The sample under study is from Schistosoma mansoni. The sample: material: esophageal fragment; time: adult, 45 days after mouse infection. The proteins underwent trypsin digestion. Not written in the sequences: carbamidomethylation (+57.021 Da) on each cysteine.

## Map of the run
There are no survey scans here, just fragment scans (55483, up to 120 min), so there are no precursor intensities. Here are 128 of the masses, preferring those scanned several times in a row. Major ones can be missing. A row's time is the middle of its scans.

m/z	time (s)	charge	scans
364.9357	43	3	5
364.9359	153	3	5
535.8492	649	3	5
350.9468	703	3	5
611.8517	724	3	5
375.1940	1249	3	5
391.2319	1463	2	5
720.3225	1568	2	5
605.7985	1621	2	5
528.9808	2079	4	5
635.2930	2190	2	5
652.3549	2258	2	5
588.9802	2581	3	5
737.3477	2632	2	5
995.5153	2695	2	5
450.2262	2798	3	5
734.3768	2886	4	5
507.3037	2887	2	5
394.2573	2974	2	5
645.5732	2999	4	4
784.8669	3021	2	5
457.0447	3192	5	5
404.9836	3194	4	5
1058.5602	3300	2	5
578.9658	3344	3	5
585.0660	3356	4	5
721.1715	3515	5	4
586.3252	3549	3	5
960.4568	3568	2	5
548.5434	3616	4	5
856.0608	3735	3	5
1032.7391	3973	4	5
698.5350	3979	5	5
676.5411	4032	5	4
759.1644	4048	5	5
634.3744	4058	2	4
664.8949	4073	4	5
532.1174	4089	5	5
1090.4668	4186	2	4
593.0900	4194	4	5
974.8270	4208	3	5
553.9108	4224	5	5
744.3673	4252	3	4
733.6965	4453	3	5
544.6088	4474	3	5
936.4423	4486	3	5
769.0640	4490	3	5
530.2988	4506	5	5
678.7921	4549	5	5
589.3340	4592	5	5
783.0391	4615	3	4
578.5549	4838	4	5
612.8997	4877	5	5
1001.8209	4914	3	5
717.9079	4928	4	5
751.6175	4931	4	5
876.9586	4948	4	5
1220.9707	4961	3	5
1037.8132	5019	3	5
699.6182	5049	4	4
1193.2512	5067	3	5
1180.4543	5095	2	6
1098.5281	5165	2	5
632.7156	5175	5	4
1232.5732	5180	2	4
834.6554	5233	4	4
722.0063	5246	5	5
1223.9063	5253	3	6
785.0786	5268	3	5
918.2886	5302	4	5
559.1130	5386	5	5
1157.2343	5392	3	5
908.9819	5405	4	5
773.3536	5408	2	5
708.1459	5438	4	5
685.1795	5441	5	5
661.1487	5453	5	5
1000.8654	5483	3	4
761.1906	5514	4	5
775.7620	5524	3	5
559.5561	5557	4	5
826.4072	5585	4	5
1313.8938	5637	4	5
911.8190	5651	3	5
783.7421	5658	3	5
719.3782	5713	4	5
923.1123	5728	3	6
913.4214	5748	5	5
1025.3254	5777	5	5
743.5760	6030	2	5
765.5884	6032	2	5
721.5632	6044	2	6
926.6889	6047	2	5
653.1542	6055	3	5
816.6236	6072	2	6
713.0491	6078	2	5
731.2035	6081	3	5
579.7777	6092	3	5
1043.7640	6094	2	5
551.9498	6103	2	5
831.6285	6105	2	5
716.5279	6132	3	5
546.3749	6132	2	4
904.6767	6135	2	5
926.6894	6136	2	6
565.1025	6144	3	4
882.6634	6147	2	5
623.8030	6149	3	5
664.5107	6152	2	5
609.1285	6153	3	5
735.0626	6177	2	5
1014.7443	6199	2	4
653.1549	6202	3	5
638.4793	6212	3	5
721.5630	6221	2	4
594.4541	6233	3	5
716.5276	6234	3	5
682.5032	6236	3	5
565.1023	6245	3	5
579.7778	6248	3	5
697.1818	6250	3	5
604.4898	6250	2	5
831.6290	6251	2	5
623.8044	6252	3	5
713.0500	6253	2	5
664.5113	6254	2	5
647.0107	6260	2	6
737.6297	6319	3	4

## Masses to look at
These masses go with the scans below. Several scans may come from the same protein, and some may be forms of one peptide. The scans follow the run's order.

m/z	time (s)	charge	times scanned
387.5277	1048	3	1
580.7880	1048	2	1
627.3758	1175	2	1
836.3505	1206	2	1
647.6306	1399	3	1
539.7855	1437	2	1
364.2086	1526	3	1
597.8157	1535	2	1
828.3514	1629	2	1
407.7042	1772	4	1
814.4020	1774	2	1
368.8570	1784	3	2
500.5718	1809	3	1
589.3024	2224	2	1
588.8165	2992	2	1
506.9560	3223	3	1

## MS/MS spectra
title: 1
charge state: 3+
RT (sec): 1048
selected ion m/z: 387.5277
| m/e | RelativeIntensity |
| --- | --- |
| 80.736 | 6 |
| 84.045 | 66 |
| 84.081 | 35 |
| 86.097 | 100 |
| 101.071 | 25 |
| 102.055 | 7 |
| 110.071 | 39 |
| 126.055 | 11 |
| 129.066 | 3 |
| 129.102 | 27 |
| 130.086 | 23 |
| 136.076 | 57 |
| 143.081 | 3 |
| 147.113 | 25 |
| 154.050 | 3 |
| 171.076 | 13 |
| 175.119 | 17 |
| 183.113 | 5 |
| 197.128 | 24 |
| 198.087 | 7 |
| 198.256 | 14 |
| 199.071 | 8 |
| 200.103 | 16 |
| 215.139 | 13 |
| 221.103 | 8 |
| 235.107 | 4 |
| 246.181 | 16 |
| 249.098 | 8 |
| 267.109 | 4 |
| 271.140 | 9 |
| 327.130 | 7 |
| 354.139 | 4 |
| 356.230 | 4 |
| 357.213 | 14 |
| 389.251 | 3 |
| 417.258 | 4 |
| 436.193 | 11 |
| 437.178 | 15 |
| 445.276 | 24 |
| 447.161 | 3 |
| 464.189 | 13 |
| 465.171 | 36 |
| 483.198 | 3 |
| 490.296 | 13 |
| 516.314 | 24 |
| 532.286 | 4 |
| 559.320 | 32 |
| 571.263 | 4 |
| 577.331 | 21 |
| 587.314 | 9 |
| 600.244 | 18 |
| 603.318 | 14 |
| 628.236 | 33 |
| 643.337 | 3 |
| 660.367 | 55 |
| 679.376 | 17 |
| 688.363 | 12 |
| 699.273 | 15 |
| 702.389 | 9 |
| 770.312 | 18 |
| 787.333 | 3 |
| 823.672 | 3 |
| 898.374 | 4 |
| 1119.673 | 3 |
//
Rank 1: QSEHYAAQVK
Probability: 99%
Competing matches: none
From: Kinesin heavy chain (A0A3Q0KBF8)
Peak annotations:
mz,ion
84.045,imm E-H2O
136.076,imm Y
110.071,imm H
465.171,b4-NH3
84.081,imm K-NH3
628.236,b5-NH3
129.102,y1-H2O
101.071,a1
147.113,y1
516.314,y5
445.276,y4
130.086,y1-NH3
770.312,b7-NH3
679.376,y6
246.181,y2
699.273,b6-NH3
357.213,y3-NH3
464.189,b4-H2O
271.140,internal AAQ
199.071,b2-NH3
198.087,b2-H2O
102.055,imm E
327.130,b3-H2O
356.230,y3-H2O
354.139,internal SEH
898.374,b8-NH3
787.333,b7

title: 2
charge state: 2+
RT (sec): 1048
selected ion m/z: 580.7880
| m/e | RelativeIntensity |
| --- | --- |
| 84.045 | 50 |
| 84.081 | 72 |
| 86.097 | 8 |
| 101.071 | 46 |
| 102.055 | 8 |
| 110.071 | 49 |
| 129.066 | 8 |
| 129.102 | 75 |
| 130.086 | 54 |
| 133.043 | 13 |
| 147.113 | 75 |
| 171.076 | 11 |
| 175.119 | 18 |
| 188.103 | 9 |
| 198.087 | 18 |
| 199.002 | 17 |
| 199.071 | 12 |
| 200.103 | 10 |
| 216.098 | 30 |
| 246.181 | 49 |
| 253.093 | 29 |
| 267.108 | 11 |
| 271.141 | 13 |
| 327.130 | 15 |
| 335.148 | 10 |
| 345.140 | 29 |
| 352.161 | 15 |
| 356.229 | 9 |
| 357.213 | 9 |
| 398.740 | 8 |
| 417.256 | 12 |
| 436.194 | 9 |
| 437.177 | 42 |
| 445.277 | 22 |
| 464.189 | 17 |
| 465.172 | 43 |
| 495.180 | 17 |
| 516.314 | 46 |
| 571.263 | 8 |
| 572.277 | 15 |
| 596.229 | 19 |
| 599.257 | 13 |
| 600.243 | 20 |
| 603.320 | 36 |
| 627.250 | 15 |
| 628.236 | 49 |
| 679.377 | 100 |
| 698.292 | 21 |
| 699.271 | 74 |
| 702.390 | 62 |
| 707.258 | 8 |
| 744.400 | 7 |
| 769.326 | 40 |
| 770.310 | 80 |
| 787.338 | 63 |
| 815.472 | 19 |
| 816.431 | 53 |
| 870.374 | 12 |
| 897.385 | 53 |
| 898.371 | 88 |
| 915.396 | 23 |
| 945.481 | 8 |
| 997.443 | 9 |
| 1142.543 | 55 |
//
Same neutral mass as scan 1, at another charge and at about the same time. The peaks in common include scan 1's b7, y1, y2, y4, y5 and y6.
Rank 1: QSEHYAAQVK
Probability: 99%
Competing matches: none
From: Kinesin heavy chain (A0A3Q0KBF8)
Peak annotations:
mz,ion
679.377,y6
898.371,b8-NH3
770.310,b7-NH3
147.113,y1
129.102,y1-H2O
699.271,b6-NH3
84.081,imm K-NH3
787.338,b7
130.086,y1-NH3
816.431,y7
897.385,b8-H2O
84.045,imm E-H2O
246.181,y2
110.071,imm H
628.236,b5-NH3
516.314,y5
101.071,a1
465.172,b4-NH3
769.326,b7-H2O
216.098,b2
345.140,b3
915.396,b8
445.277,y4
698.292,b6-H2O
198.087,b2-H2O
464.189,b4-H2O
327.130,b3-H2O
627.250,b5-H2O
572.277,parent-NH3++
271.141,internal AAQ
199.071,b2-NH3
267.108,internal EH
200.103,internal AQ
356.229,y3-H2O
997.443,b9-NH3
357.213,y3-NH3
188.103,a2
102.055,imm E
945.481,y8

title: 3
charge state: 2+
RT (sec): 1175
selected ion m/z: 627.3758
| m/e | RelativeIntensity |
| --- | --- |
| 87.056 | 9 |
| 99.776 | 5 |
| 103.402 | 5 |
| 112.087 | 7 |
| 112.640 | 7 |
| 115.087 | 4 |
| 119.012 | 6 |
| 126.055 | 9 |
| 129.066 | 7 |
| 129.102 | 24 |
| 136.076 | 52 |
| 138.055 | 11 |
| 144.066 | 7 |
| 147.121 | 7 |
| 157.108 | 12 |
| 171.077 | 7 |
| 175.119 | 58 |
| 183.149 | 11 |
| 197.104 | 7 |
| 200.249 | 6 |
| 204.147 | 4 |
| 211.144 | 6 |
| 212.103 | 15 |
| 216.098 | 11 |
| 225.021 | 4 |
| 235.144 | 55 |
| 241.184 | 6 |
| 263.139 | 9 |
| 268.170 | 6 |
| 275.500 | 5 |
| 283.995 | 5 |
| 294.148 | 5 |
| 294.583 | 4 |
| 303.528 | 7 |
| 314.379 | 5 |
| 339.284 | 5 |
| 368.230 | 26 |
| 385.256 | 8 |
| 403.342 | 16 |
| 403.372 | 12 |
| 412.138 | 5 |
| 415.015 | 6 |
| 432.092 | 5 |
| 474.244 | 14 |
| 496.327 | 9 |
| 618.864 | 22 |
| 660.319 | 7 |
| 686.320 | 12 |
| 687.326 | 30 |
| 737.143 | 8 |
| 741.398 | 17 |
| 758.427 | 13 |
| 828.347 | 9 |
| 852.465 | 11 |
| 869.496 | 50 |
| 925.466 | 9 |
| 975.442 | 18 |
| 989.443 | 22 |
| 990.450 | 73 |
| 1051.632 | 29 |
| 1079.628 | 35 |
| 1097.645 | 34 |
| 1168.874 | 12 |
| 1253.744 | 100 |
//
Rank 1: RGQSQIAKPIR
Probability: 90%
Competing matches: none
From: Kinesin heavy chain (A0A3Q0KBF8)
Peak annotations:
mz,ion
1253.744,parent
175.119,y1
869.496,b8
1079.628,b10
1097.645,y10
1051.632,a10
368.230,y3-NH3
618.864,parent-NH3++
741.398,b7
157.108,y1-H2O
852.465,b8-NH3
496.327,y4-NH3
385.256,y3
112.087,imm R-NH3
197.104,b2-NH3

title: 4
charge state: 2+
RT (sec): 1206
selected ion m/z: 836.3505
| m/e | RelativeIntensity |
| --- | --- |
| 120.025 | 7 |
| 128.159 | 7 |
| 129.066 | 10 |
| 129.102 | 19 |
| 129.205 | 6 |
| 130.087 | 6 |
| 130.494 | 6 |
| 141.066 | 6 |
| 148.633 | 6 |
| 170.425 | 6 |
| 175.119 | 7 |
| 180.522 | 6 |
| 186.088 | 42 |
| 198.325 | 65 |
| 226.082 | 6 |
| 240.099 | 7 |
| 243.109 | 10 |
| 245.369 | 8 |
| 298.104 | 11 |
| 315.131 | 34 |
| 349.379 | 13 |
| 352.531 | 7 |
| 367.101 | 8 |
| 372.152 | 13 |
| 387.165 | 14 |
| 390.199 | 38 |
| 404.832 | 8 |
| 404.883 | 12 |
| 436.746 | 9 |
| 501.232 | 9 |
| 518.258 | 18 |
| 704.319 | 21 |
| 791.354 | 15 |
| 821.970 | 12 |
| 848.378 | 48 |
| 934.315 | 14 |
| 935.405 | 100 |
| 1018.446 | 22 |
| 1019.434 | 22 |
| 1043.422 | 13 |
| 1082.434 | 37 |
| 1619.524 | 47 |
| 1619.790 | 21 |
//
Rank 1: ANEQFM(ox)SGSGEQNEK
Probability: 99%
Competing matches: none
From: Kinesin heavy chain (A0A3Q0KBF8)
Peak annotations:
mz,ion
935.405,y9
848.378,y8
186.088,b2
390.199,y3
1082.434,y10
315.131,b3
1018.446,y10-CH4SO
704.319,y6
129.102,y1-H2O
518.258,y4
791.354,y7
372.152,internal NEQ
298.104,b3-NH3
243.109,internal QN
501.232,y4-NH3
130.087,y1-NH3

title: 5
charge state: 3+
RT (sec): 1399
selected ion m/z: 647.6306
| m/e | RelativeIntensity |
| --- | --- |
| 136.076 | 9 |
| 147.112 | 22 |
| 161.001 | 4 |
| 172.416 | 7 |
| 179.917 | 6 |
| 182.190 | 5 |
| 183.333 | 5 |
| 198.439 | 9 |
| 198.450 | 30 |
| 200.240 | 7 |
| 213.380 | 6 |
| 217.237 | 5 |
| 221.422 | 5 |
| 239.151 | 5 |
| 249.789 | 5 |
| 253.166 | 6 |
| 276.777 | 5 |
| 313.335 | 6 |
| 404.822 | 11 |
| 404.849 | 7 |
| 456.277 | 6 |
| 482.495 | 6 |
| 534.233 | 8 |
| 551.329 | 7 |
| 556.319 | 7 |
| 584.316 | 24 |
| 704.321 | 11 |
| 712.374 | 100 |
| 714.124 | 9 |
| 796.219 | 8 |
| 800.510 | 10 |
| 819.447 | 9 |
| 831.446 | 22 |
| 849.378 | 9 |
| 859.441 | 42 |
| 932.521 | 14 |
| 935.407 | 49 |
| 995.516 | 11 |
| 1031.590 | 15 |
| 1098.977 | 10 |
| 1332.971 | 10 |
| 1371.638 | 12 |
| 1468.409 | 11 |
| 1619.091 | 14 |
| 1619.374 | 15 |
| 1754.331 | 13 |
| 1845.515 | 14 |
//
Compared with scan 4, this peptide measures about 269.18 Da heavier. The peaks in common include scan 4's y6 and y9. Shifted by that mass: that scan's b3 to 584.316 (b5 here).
Rank 1: LRANEQFM(ox)SGSGEQNEK
Probability: 90%
Competing matches: none
From: Kinesin heavy chain (A0A3Q0KBF8)
Peak annotations:
mz,ion
712.374,b6
935.407,y9
859.441,b7
584.316,b5
831.446,a7
147.112,y1
704.321,y6
556.319,a5
253.166,b2-NH3

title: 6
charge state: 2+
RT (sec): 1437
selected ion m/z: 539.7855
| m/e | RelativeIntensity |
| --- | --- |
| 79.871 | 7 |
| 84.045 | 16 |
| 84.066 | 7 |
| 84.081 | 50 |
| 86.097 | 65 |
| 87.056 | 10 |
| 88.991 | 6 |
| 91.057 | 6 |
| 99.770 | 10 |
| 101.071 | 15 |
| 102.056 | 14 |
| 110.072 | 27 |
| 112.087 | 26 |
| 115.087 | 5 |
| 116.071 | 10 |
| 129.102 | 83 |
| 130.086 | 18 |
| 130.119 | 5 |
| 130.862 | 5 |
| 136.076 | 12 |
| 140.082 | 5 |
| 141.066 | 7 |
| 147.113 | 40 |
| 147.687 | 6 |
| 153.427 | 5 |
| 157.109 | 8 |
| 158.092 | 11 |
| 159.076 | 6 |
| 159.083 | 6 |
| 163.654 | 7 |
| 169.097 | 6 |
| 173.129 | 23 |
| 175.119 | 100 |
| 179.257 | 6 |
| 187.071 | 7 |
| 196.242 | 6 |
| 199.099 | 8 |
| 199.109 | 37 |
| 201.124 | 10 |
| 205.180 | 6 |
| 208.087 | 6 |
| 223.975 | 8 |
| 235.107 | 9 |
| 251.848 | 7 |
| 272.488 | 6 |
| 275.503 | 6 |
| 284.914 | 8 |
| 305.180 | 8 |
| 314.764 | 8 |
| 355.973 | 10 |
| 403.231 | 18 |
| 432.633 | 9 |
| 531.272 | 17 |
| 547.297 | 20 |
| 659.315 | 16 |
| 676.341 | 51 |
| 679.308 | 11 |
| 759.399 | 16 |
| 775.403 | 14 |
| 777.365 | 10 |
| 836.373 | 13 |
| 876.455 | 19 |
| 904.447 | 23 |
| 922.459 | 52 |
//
Rank 1: RYQVEVER
Probability: 99%
Competing matches: none
From: Kinesin heavy chain (A0A3Q0KBF8)
Peak annotations:
mz,ion
175.119,y1
922.459,y7
676.341,b5
112.087,imm R-NH3
904.447,b7
547.297,b4
876.455,a7
403.231,y3
531.272,parent-NH3++
659.315,b5-NH3
84.045,imm E-H2O
759.399,y6
101.071,imm Q
775.403,b6
102.056,imm E
136.076,imm Y
158.092,y1-NH3
157.109,y1-H2O

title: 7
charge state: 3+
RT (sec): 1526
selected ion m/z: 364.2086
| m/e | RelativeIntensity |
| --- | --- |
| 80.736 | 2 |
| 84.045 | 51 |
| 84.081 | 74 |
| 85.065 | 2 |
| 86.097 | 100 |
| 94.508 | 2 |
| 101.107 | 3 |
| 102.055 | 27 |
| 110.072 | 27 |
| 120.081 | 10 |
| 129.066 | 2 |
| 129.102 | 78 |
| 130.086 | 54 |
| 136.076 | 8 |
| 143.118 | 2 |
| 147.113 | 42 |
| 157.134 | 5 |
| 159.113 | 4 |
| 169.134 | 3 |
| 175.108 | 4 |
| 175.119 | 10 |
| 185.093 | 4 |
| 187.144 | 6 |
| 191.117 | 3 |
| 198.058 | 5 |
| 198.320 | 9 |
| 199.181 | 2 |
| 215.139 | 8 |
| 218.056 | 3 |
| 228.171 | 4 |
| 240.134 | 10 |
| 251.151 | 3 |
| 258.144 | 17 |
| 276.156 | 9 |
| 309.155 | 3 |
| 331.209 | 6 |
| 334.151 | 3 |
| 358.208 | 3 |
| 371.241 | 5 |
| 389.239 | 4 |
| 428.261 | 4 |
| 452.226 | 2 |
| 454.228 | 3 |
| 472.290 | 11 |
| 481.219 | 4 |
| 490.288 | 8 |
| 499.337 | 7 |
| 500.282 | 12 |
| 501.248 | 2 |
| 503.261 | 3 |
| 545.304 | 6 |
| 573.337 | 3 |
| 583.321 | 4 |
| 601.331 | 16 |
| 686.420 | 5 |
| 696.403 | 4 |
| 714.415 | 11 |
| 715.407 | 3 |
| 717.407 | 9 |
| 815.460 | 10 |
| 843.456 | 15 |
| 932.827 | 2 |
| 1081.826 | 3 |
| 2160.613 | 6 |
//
Rank 1: TTRLETLEK
Probability: 99%
Competing matches: none
From: Kinesin heavy chain (A0A3Q0KBF8)
Peak annotations:
mz,ion
86.097,imm L/I
129.102,y1-H2O
84.081,imm K-NH3
130.086,y1-NH3
84.045,imm E-H2O
147.113,y1
102.055,imm E
258.144,y2-H2O
601.331,b5
500.282,internal TRLE
472.290,b4
815.460,b7
276.156,y2
490.288,y4
331.209,a3
371.241,internal TRL
185.093,b2-H2O
583.321,b5-H2O
389.239,y3
175.108,a2
101.107,imm K
573.337,a5
358.208,parent-H2O+++

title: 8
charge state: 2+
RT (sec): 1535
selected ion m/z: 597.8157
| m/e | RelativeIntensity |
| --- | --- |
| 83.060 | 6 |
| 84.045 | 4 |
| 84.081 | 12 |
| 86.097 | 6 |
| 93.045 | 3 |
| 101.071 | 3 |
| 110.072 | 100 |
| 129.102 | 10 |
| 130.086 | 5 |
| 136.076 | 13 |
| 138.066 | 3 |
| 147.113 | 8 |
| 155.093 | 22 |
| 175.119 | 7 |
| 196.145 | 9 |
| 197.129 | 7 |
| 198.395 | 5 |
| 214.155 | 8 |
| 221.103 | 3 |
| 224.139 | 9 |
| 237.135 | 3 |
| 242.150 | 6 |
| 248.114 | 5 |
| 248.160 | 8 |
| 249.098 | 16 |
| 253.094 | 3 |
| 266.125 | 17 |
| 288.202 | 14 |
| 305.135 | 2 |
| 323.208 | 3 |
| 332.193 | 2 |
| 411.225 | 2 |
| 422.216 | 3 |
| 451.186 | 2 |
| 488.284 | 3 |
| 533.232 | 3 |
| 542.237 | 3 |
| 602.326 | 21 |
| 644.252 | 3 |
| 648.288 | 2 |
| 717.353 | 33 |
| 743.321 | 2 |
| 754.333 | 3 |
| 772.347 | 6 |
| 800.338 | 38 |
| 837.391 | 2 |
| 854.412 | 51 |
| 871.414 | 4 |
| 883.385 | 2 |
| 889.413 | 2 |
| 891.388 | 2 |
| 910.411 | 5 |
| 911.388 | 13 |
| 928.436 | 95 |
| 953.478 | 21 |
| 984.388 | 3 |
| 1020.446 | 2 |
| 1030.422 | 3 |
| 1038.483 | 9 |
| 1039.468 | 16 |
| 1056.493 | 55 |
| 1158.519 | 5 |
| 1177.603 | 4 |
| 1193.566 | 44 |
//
Rank 1: QLVHDNAELR
Probability: 99%
Competing matches: none
From: Kinesin heavy chain (A0A3Q0KBF8)
Peak annotations:
mz,ion
110.072,imm H
854.412,y7
717.353,y6
953.478,y8
602.326,y5
288.202,y2
224.139,b2-H2O
214.155,a2
175.119,y1
242.150,b2
86.097,imm L/I
84.045,imm E-H2O
323.208,b3-H2O
488.284,y4
101.071,a1
889.413,b8-H2O
837.391,y7-NH3

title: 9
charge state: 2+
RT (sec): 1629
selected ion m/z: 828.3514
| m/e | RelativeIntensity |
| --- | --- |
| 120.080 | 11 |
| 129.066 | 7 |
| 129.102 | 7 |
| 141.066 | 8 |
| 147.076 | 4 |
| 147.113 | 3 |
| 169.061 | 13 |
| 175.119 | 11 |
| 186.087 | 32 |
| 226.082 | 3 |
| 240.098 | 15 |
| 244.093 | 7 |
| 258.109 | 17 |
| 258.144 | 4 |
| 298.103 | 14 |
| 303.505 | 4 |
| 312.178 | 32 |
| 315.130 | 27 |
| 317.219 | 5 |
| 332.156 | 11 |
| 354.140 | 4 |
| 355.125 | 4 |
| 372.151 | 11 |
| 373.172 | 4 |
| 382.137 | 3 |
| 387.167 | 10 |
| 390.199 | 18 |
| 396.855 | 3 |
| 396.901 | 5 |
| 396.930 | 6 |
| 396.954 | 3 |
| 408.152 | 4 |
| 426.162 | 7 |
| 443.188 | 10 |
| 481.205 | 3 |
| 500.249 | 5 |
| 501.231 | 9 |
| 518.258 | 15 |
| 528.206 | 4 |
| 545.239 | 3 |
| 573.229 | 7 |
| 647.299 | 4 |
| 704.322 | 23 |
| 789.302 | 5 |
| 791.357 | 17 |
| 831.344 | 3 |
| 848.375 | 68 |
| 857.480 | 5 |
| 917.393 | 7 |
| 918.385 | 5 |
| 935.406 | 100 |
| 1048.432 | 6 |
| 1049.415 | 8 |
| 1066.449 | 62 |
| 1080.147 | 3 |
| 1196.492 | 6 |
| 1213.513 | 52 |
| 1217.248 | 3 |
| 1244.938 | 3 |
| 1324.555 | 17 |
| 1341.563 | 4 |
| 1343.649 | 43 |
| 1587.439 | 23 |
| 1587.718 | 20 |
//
Compared with scan 4, the neutral mass is about 16.00 Da lighter. The peaks in common include scan 4's b2, b3, y3, y4, y6, y7, y8 and y9. Moved by the same mass: that scan's y10 to 1066.449.
Rank 1: ANEQFMSGSGEQNEK
Probability: 99%
Competing matches: none
From: Kinesin heavy chain (A0A3Q0KBF8)
Peak annotations:
mz,ion
935.406,y9
848.375,y8
1066.449,y10
1213.513,y11
186.087,b2
315.130,b3
704.322,y6
390.199,y3
1324.555,y12-NH3
258.109,internal EQ
791.357,y7
518.258,y4
240.098,internal EQ-H2O
298.103,b3-NH3
169.061,b2-NH3
120.080,imm F
372.151,internal NEQ
443.188,b4
501.231,y4-NH3
1049.415,y10-NH3
573.229,b5-NH3
426.162,b4-NH3
917.393,y9-H2O
129.102,y1-H2O
244.093,internal NE
1048.432,y10-H2O
1196.492,y11-NH3
918.385,y9-NH3
500.249,y4-H2O
647.299,y5
354.140,internal NEQ-H2O
1341.563,y12
258.144,y2-H2O
373.172,y3-NH3
147.113,y1
226.082,internal NE-H2O
831.344,y8-NH3

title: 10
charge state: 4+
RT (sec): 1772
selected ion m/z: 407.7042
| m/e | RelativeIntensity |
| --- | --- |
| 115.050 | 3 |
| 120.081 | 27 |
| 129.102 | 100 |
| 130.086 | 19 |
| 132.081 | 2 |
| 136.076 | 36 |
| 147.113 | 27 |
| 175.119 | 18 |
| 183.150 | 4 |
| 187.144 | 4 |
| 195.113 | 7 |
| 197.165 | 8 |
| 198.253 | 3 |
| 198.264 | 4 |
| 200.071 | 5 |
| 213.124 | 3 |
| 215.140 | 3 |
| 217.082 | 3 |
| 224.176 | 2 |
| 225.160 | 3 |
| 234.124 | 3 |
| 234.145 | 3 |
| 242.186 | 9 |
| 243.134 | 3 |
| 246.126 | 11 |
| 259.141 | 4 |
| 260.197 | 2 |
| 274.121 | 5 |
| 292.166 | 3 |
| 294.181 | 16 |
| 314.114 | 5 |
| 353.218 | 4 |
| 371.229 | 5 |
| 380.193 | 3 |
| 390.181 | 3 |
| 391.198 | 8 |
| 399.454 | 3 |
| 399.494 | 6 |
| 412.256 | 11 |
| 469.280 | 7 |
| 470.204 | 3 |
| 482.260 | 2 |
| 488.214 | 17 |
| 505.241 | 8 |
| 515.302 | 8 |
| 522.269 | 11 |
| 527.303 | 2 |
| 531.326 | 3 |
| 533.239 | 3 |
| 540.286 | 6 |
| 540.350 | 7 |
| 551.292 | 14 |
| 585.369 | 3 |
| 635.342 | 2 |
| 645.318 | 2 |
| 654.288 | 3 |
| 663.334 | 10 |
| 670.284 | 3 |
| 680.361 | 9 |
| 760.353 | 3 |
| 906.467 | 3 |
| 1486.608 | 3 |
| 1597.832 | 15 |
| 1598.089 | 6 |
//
Rank 1: KLEEYKDEANNFK
Probability: 99%
Competing matches: none
From: Kinesin heavy chain (A0A3Q0KBF8)
Peak annotations:
mz,ion
129.102,y1-H2O
136.076,imm Y
147.113,y1
120.081,imm F
130.086,y1-NH3
294.181,y2
522.269,y4
663.334,b5
242.186,b2
505.241,y4-NH3
391.198,y3-NH3
371.229,b3
353.218,b3-H2O
225.160,b2-NH3
224.176,b2-H2O
645.318,b5-H2O
482.260,b4-H2O
635.342,a5

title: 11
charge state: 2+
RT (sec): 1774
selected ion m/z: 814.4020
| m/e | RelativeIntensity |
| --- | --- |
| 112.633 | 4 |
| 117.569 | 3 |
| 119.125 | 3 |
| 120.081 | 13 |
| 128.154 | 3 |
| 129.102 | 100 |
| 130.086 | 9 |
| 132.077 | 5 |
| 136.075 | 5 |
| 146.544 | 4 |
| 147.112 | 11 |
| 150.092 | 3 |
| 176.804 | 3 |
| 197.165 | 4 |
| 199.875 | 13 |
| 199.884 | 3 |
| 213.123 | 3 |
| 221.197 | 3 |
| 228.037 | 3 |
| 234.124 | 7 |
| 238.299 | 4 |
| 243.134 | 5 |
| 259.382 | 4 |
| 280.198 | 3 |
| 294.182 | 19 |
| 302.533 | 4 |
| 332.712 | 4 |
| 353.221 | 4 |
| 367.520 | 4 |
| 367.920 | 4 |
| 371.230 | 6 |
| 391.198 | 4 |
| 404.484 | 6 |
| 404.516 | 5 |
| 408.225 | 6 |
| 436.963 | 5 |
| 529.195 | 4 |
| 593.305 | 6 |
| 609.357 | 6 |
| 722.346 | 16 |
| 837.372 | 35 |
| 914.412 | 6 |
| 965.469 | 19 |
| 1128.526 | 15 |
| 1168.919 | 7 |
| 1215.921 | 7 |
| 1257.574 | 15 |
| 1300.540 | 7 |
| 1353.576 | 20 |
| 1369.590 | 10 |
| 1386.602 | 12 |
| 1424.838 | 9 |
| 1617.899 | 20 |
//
The same neutral mass as scan 10, at another charge and at about the same time. Recurring here: that scan's b3, y1 and y2.
Rank 1: KLEEYKDEANNFK
Probability: 99%
Competing matches: none
From: Kinesin heavy chain (A0A3Q0KBF8)
Peak annotations:
mz,ion
129.102,y1-H2O
837.372,y7
965.469,y8
294.182,y2
722.346,y6
1128.526,y9
1257.574,y10
120.081,imm F
1386.602,y11
147.112,y1
1369.590,y11-NH3
130.086,y1-NH3
593.305,y5
371.230,b3
408.225,y3
136.075,imm Y
243.134,internal LE
391.198,y3-NH3
353.221,b3-H2O

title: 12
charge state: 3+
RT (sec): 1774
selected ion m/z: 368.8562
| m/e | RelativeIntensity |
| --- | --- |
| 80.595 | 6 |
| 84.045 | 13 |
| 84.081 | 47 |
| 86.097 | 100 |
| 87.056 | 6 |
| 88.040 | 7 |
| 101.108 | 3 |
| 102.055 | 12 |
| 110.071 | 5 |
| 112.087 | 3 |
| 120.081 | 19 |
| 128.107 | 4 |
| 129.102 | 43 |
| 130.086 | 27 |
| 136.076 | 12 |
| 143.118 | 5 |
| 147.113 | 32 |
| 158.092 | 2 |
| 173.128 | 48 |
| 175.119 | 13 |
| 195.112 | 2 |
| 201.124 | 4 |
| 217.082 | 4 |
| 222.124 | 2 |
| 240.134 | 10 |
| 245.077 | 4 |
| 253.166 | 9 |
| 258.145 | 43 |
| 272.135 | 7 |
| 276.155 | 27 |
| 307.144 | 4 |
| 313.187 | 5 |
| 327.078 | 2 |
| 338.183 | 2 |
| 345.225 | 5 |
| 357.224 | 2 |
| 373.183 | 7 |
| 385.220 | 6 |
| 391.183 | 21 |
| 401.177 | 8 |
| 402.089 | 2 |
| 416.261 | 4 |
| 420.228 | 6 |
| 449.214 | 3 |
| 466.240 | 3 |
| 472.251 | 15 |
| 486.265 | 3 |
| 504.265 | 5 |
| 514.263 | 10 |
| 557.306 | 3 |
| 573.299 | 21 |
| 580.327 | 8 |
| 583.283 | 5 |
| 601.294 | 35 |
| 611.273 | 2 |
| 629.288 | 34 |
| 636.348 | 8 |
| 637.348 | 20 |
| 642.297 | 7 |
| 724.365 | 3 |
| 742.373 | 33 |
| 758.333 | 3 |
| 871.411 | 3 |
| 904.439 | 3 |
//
Rank 1: SLRDELDEK
Probability: 99%
Competing matches: none
From: Kinesin heavy chain (A0A3Q0KBF8)
Peak annotations:
mz,ion
86.097,imm L/I
173.128,a2
84.081,imm K-NH3
258.145,y2-H2O
129.102,y1-H2O
601.294,b5
147.113,y1
130.086,y1-NH3
276.155,y2
391.183,y3
573.299,a5
472.251,b4
84.045,imm E-H2O
102.055,imm E
514.263,internal LRDE
401.177,internal RDE
88.040,imm D
272.135,internal RD
385.220,internal LRD
583.283,b5-H2O
504.265,y4
217.082,internal DE-CO
201.124,b2
245.077,internal DE
112.087,imm R-NH3
904.439,y7
101.108,imm K
357.224,b3

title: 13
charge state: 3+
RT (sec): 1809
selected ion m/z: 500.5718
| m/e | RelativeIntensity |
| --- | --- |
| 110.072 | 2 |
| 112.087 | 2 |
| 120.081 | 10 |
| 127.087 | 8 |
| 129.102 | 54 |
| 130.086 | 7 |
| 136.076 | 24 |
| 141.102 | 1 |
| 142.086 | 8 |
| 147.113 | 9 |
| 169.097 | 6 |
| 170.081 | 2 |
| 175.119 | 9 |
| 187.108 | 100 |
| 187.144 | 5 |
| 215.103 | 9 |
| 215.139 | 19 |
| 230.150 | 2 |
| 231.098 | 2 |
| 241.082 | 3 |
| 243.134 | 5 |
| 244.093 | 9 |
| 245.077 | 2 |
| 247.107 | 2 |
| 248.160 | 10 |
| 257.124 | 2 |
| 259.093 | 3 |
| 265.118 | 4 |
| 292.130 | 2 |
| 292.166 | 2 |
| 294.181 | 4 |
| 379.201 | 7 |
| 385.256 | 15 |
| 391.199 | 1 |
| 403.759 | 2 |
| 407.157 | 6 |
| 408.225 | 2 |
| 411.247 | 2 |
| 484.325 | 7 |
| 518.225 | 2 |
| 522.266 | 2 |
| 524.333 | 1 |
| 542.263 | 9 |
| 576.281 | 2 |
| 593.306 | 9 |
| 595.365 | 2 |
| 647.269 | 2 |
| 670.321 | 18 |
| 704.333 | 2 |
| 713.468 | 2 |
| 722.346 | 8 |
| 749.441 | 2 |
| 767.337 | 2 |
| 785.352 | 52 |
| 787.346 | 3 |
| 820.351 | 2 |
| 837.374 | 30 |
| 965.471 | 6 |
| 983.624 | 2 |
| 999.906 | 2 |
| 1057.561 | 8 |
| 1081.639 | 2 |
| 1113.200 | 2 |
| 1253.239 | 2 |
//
Relative to scan 10, the neutral mass is about 128.09 Da lighter. Recurring here: that scan's y1, y2 and y4. Moved by the same mass: that scan's b3 to 243.134 (b2 here).
Rank 1: LEEYKDEANNFK
Probability: 99%
Competing matches: none
From: Kinesin heavy chain (A0A3Q0KBF8)
Peak annotations:
mz,ion
129.102,y1-H2O
837.374,y7
136.076,imm Y
215.139,a2
120.081,imm F
147.113,y1
593.306,y5
722.346,y6
130.086,y1-NH3
965.471,y8
243.134,b2
294.181,y2
408.225,y3
704.333,y6-H2O
522.266,y4
576.281,y5-NH3
820.351,y7-NH3
391.199,y3-NH3
Likely also present: KTLVDNDTKVPLR (3+, m/z 500.29): y1 175.119, b2 230.150, y3 385.256, y4 484.325, y6 713.468, y9 1057.561

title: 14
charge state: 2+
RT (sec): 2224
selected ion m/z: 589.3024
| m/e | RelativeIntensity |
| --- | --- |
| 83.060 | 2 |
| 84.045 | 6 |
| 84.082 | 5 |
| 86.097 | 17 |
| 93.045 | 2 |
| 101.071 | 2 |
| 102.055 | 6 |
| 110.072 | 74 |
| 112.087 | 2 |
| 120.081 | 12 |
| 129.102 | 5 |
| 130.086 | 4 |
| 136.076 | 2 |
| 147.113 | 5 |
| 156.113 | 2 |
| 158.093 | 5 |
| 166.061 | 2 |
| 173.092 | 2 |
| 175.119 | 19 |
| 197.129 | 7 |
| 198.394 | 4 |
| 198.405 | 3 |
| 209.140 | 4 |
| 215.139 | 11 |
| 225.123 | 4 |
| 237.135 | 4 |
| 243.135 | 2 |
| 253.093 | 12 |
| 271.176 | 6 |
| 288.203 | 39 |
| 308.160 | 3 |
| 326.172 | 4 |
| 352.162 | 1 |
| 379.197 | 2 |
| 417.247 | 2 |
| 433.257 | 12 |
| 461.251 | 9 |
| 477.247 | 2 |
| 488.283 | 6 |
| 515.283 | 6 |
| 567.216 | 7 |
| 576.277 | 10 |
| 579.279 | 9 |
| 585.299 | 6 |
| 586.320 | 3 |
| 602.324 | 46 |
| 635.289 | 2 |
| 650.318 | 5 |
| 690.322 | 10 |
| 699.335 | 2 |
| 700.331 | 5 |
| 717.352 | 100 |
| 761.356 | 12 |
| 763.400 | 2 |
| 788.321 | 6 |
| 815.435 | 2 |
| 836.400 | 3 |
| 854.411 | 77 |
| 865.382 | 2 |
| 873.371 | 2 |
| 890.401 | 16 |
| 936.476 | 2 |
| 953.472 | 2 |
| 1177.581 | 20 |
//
Relative to scan 8, the neutral mass is about 17.03 Da lighter. Recurring here: scan 8's y1, y2, y4, y5, y6, y7 and y8. Shifted by that mass: scan 8's b2 to 225.123.
Rank 1: (pyro)-QLVHDNAELR
Probability: 99%
Competing matches: none
From: Kinesin heavy chain (A0A3Q0KBF8)
Peak annotations:
mz,ion
717.352,y6
854.411,y7
110.072,imm H
602.324,y5
288.203,y2
175.119,y1
86.097,imm L/I
890.401,b8
433.257,a4
253.093,internal HD
761.356,b7
215.139,internal EL-CO
690.322,b6
576.277,b5
461.251,b4
197.129,a2
488.283,y4
271.176,y2-NH3
84.045,a1
585.299,y5-NH3
102.055,imm E
700.331,y6-NH3
158.093,y1-NH3
237.135,internal VH
209.140,internal VH-CO
225.123,b2
836.400,y7-H2O
873.371,b8-NH3
243.135,internal EL
112.087,imm R-NH3
699.335,y6-H2O
953.472,y8
417.247,y3
477.247,y8++
101.071,imm Q
352.162,internal VHD

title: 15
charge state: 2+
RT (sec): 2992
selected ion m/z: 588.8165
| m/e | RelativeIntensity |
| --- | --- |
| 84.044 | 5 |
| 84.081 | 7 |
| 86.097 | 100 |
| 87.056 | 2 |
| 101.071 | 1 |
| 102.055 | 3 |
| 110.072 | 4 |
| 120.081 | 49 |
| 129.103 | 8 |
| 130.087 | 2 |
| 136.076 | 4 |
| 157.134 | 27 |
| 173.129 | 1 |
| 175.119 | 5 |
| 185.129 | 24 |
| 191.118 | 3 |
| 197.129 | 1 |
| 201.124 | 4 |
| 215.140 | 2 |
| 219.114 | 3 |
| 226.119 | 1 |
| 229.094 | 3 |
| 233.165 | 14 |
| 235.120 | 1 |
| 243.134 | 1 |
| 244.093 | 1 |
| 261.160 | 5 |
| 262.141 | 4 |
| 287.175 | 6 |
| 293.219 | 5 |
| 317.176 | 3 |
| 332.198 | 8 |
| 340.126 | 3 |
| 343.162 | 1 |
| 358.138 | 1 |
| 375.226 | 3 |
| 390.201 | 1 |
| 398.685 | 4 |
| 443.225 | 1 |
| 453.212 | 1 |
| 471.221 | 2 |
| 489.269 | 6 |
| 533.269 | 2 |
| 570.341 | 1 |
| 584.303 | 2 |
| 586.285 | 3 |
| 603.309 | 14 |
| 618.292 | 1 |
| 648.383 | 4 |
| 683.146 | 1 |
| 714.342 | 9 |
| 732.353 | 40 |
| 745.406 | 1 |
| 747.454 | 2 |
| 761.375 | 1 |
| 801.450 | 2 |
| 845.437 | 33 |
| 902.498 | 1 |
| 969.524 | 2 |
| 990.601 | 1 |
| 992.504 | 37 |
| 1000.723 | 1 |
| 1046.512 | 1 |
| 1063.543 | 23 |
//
Rank 1: IAFLENNLDK
Probability: 99%
Competing matches: none
From: Kinesin heavy chain (A0A3Q0KBF8)
Peak annotations:
mz,ion
86.097,imm L/I
120.081,imm F
732.353,y6
992.504,y8
845.437,y7
157.134,a2
185.129,b2
1063.543,y9
603.309,y5
233.165,internal FL-CO
714.342,y6-H2O
129.103,y1-H2O
332.198,b3
84.081,imm K-NH3
489.269,y4
84.044,imm E-H2O
261.160,internal FL
262.141,y2
340.126,internal ENN-H2O
375.226,y3
586.285,y5-NH3
229.094,internal NN
102.055,imm E
191.118,internal AF-CO
219.114,internal AF
87.056,imm N
130.087,y1-NH3
215.140,internal LE-CO
471.221,internal LENN
244.093,internal EN
358.138,internal ENN
1046.512,y9-NH3
243.134,internal LE
390.201,internal FLE
343.162,internal NLD

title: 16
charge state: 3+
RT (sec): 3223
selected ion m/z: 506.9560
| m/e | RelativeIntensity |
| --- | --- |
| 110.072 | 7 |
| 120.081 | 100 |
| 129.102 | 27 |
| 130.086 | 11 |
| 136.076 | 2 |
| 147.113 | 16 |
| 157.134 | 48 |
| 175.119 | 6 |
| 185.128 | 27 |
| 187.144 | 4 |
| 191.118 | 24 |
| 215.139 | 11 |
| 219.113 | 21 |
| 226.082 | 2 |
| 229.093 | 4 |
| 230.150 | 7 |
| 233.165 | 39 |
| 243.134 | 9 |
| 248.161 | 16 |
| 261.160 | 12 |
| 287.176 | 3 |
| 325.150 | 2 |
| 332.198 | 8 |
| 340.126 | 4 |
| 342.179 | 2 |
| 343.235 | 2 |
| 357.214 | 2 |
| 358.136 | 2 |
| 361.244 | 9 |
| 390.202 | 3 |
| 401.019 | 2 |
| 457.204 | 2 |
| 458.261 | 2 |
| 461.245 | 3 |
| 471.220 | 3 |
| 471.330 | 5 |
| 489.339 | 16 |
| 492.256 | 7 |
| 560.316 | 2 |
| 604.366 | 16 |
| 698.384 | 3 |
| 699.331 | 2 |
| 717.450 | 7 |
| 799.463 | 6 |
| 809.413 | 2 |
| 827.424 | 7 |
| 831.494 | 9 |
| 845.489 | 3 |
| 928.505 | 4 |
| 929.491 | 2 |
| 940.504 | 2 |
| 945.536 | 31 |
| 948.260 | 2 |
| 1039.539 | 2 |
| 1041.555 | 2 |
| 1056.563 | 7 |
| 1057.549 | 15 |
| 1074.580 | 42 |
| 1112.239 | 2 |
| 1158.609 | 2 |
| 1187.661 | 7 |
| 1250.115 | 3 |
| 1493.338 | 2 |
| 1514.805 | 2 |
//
Compared with scan 15, this peptide measures about 342.23 Da heavier. Shared peaks include scan 15's b2 and b3. Shifted by that mass: that scan's y2 to 604.366 (y5 here), y3 to 717.450 (y6 here), y4 to 831.494 (y7 here), y5 to 945.536 (y8 here), y6 to 1074.580 (y9 here).
Rank 1: IAFLENNLDKLTK
Probability: 99%
Competing matches: none
From: Kinesin heavy chain (A0A3Q0KBF8)
Peak annotations:
mz,ion
120.081,imm F
157.134,a2
1074.580,y9
233.165,internal FL-CO
945.536,y8
185.128,b2
129.102,y1-H2O
191.118,internal AF-CO
219.113,internal AF
248.161,y2
489.339,y4
604.366,y5
147.113,y1
1057.549,y9-NH3
261.160,internal FL
215.139,internal LT
130.086,y1-NH3
361.244,y3
831.494,y7
243.134,internal LE
332.198,b3
717.450,y6
1187.661,y10
230.150,y2-H2O
1056.563,y9-H2O
471.330,y4-H2O
340.126,internal ENN-H2O
229.093,internal NN
928.505,y8-NH3
187.144,internal LT-CO
390.202,internal FLE
471.220,internal LENN
357.214,internal LDK
1158.609,b10
358.136,internal ENN
457.204,internal NNLD
458.261,internal DKLT
342.179,internal NNL
343.235,y3-H2O

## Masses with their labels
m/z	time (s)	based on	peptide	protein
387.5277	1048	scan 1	QSEHYAAQVK	Kinesin heavy chain (A0A3Q0KBF8)
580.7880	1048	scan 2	QSEHYAAQVK	Kinesin heavy chain (A0A3Q0KBF8)
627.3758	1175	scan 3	RGQSQIAKPIR	Kinesin heavy chain (A0A3Q0KBF8)
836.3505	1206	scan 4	ANEQFM(ox)SGSGEQNEK	Kinesin heavy chain (A0A3Q0KBF8)
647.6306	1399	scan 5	LRANEQFM(ox)SGSGEQNEK	Kinesin heavy chain (A0A3Q0KBF8)
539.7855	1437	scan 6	RYQVEVER	Kinesin heavy chain (A0A3Q0KBF8)
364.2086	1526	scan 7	TTRLETLEK	Kinesin heavy chain (A0A3Q0KBF8)
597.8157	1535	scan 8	QLVHDNAELR	Kinesin heavy chain (A0A3Q0KBF8)
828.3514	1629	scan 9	ANEQFMSGSGEQNEK	Kinesin heavy chain (A0A3Q0KBF8)
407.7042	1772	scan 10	KLEEYKDEANNFK	Kinesin heavy chain (A0A3Q0KBF8)
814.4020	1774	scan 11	KLEEYKDEANNFK	Kinesin heavy chain (A0A3Q0KBF8)
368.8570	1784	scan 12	SLRDELDEK	Kinesin heavy chain (A0A3Q0KBF8)
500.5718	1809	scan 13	LEEYKDEANNFK	Kinesin heavy chain (A0A3Q0KBF8)
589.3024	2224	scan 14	(pyro)-QLVHDNAELR	Kinesin heavy chain (A0A3Q0KBF8)
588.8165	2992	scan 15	IAFLENNLDK	Kinesin heavy chain (A0A3Q0KBF8)
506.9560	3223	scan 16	IAFLENNLDKLTK	Kinesin heavy chain (A0A3Q0KBF8)

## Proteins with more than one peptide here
- Scans 1, 2, 3, 4, 5, 6, 7, 8, 9, 10, 11, 12, 13, 14, 15 and 16: 12 peptides of Kinesin heavy chain (A0A3Q0KBF8). These scans cover residues 702-718, 737-755, 758-770, 791-799, 913-925, 929-938, 975-982 and 996-1006 of its 1040 residues.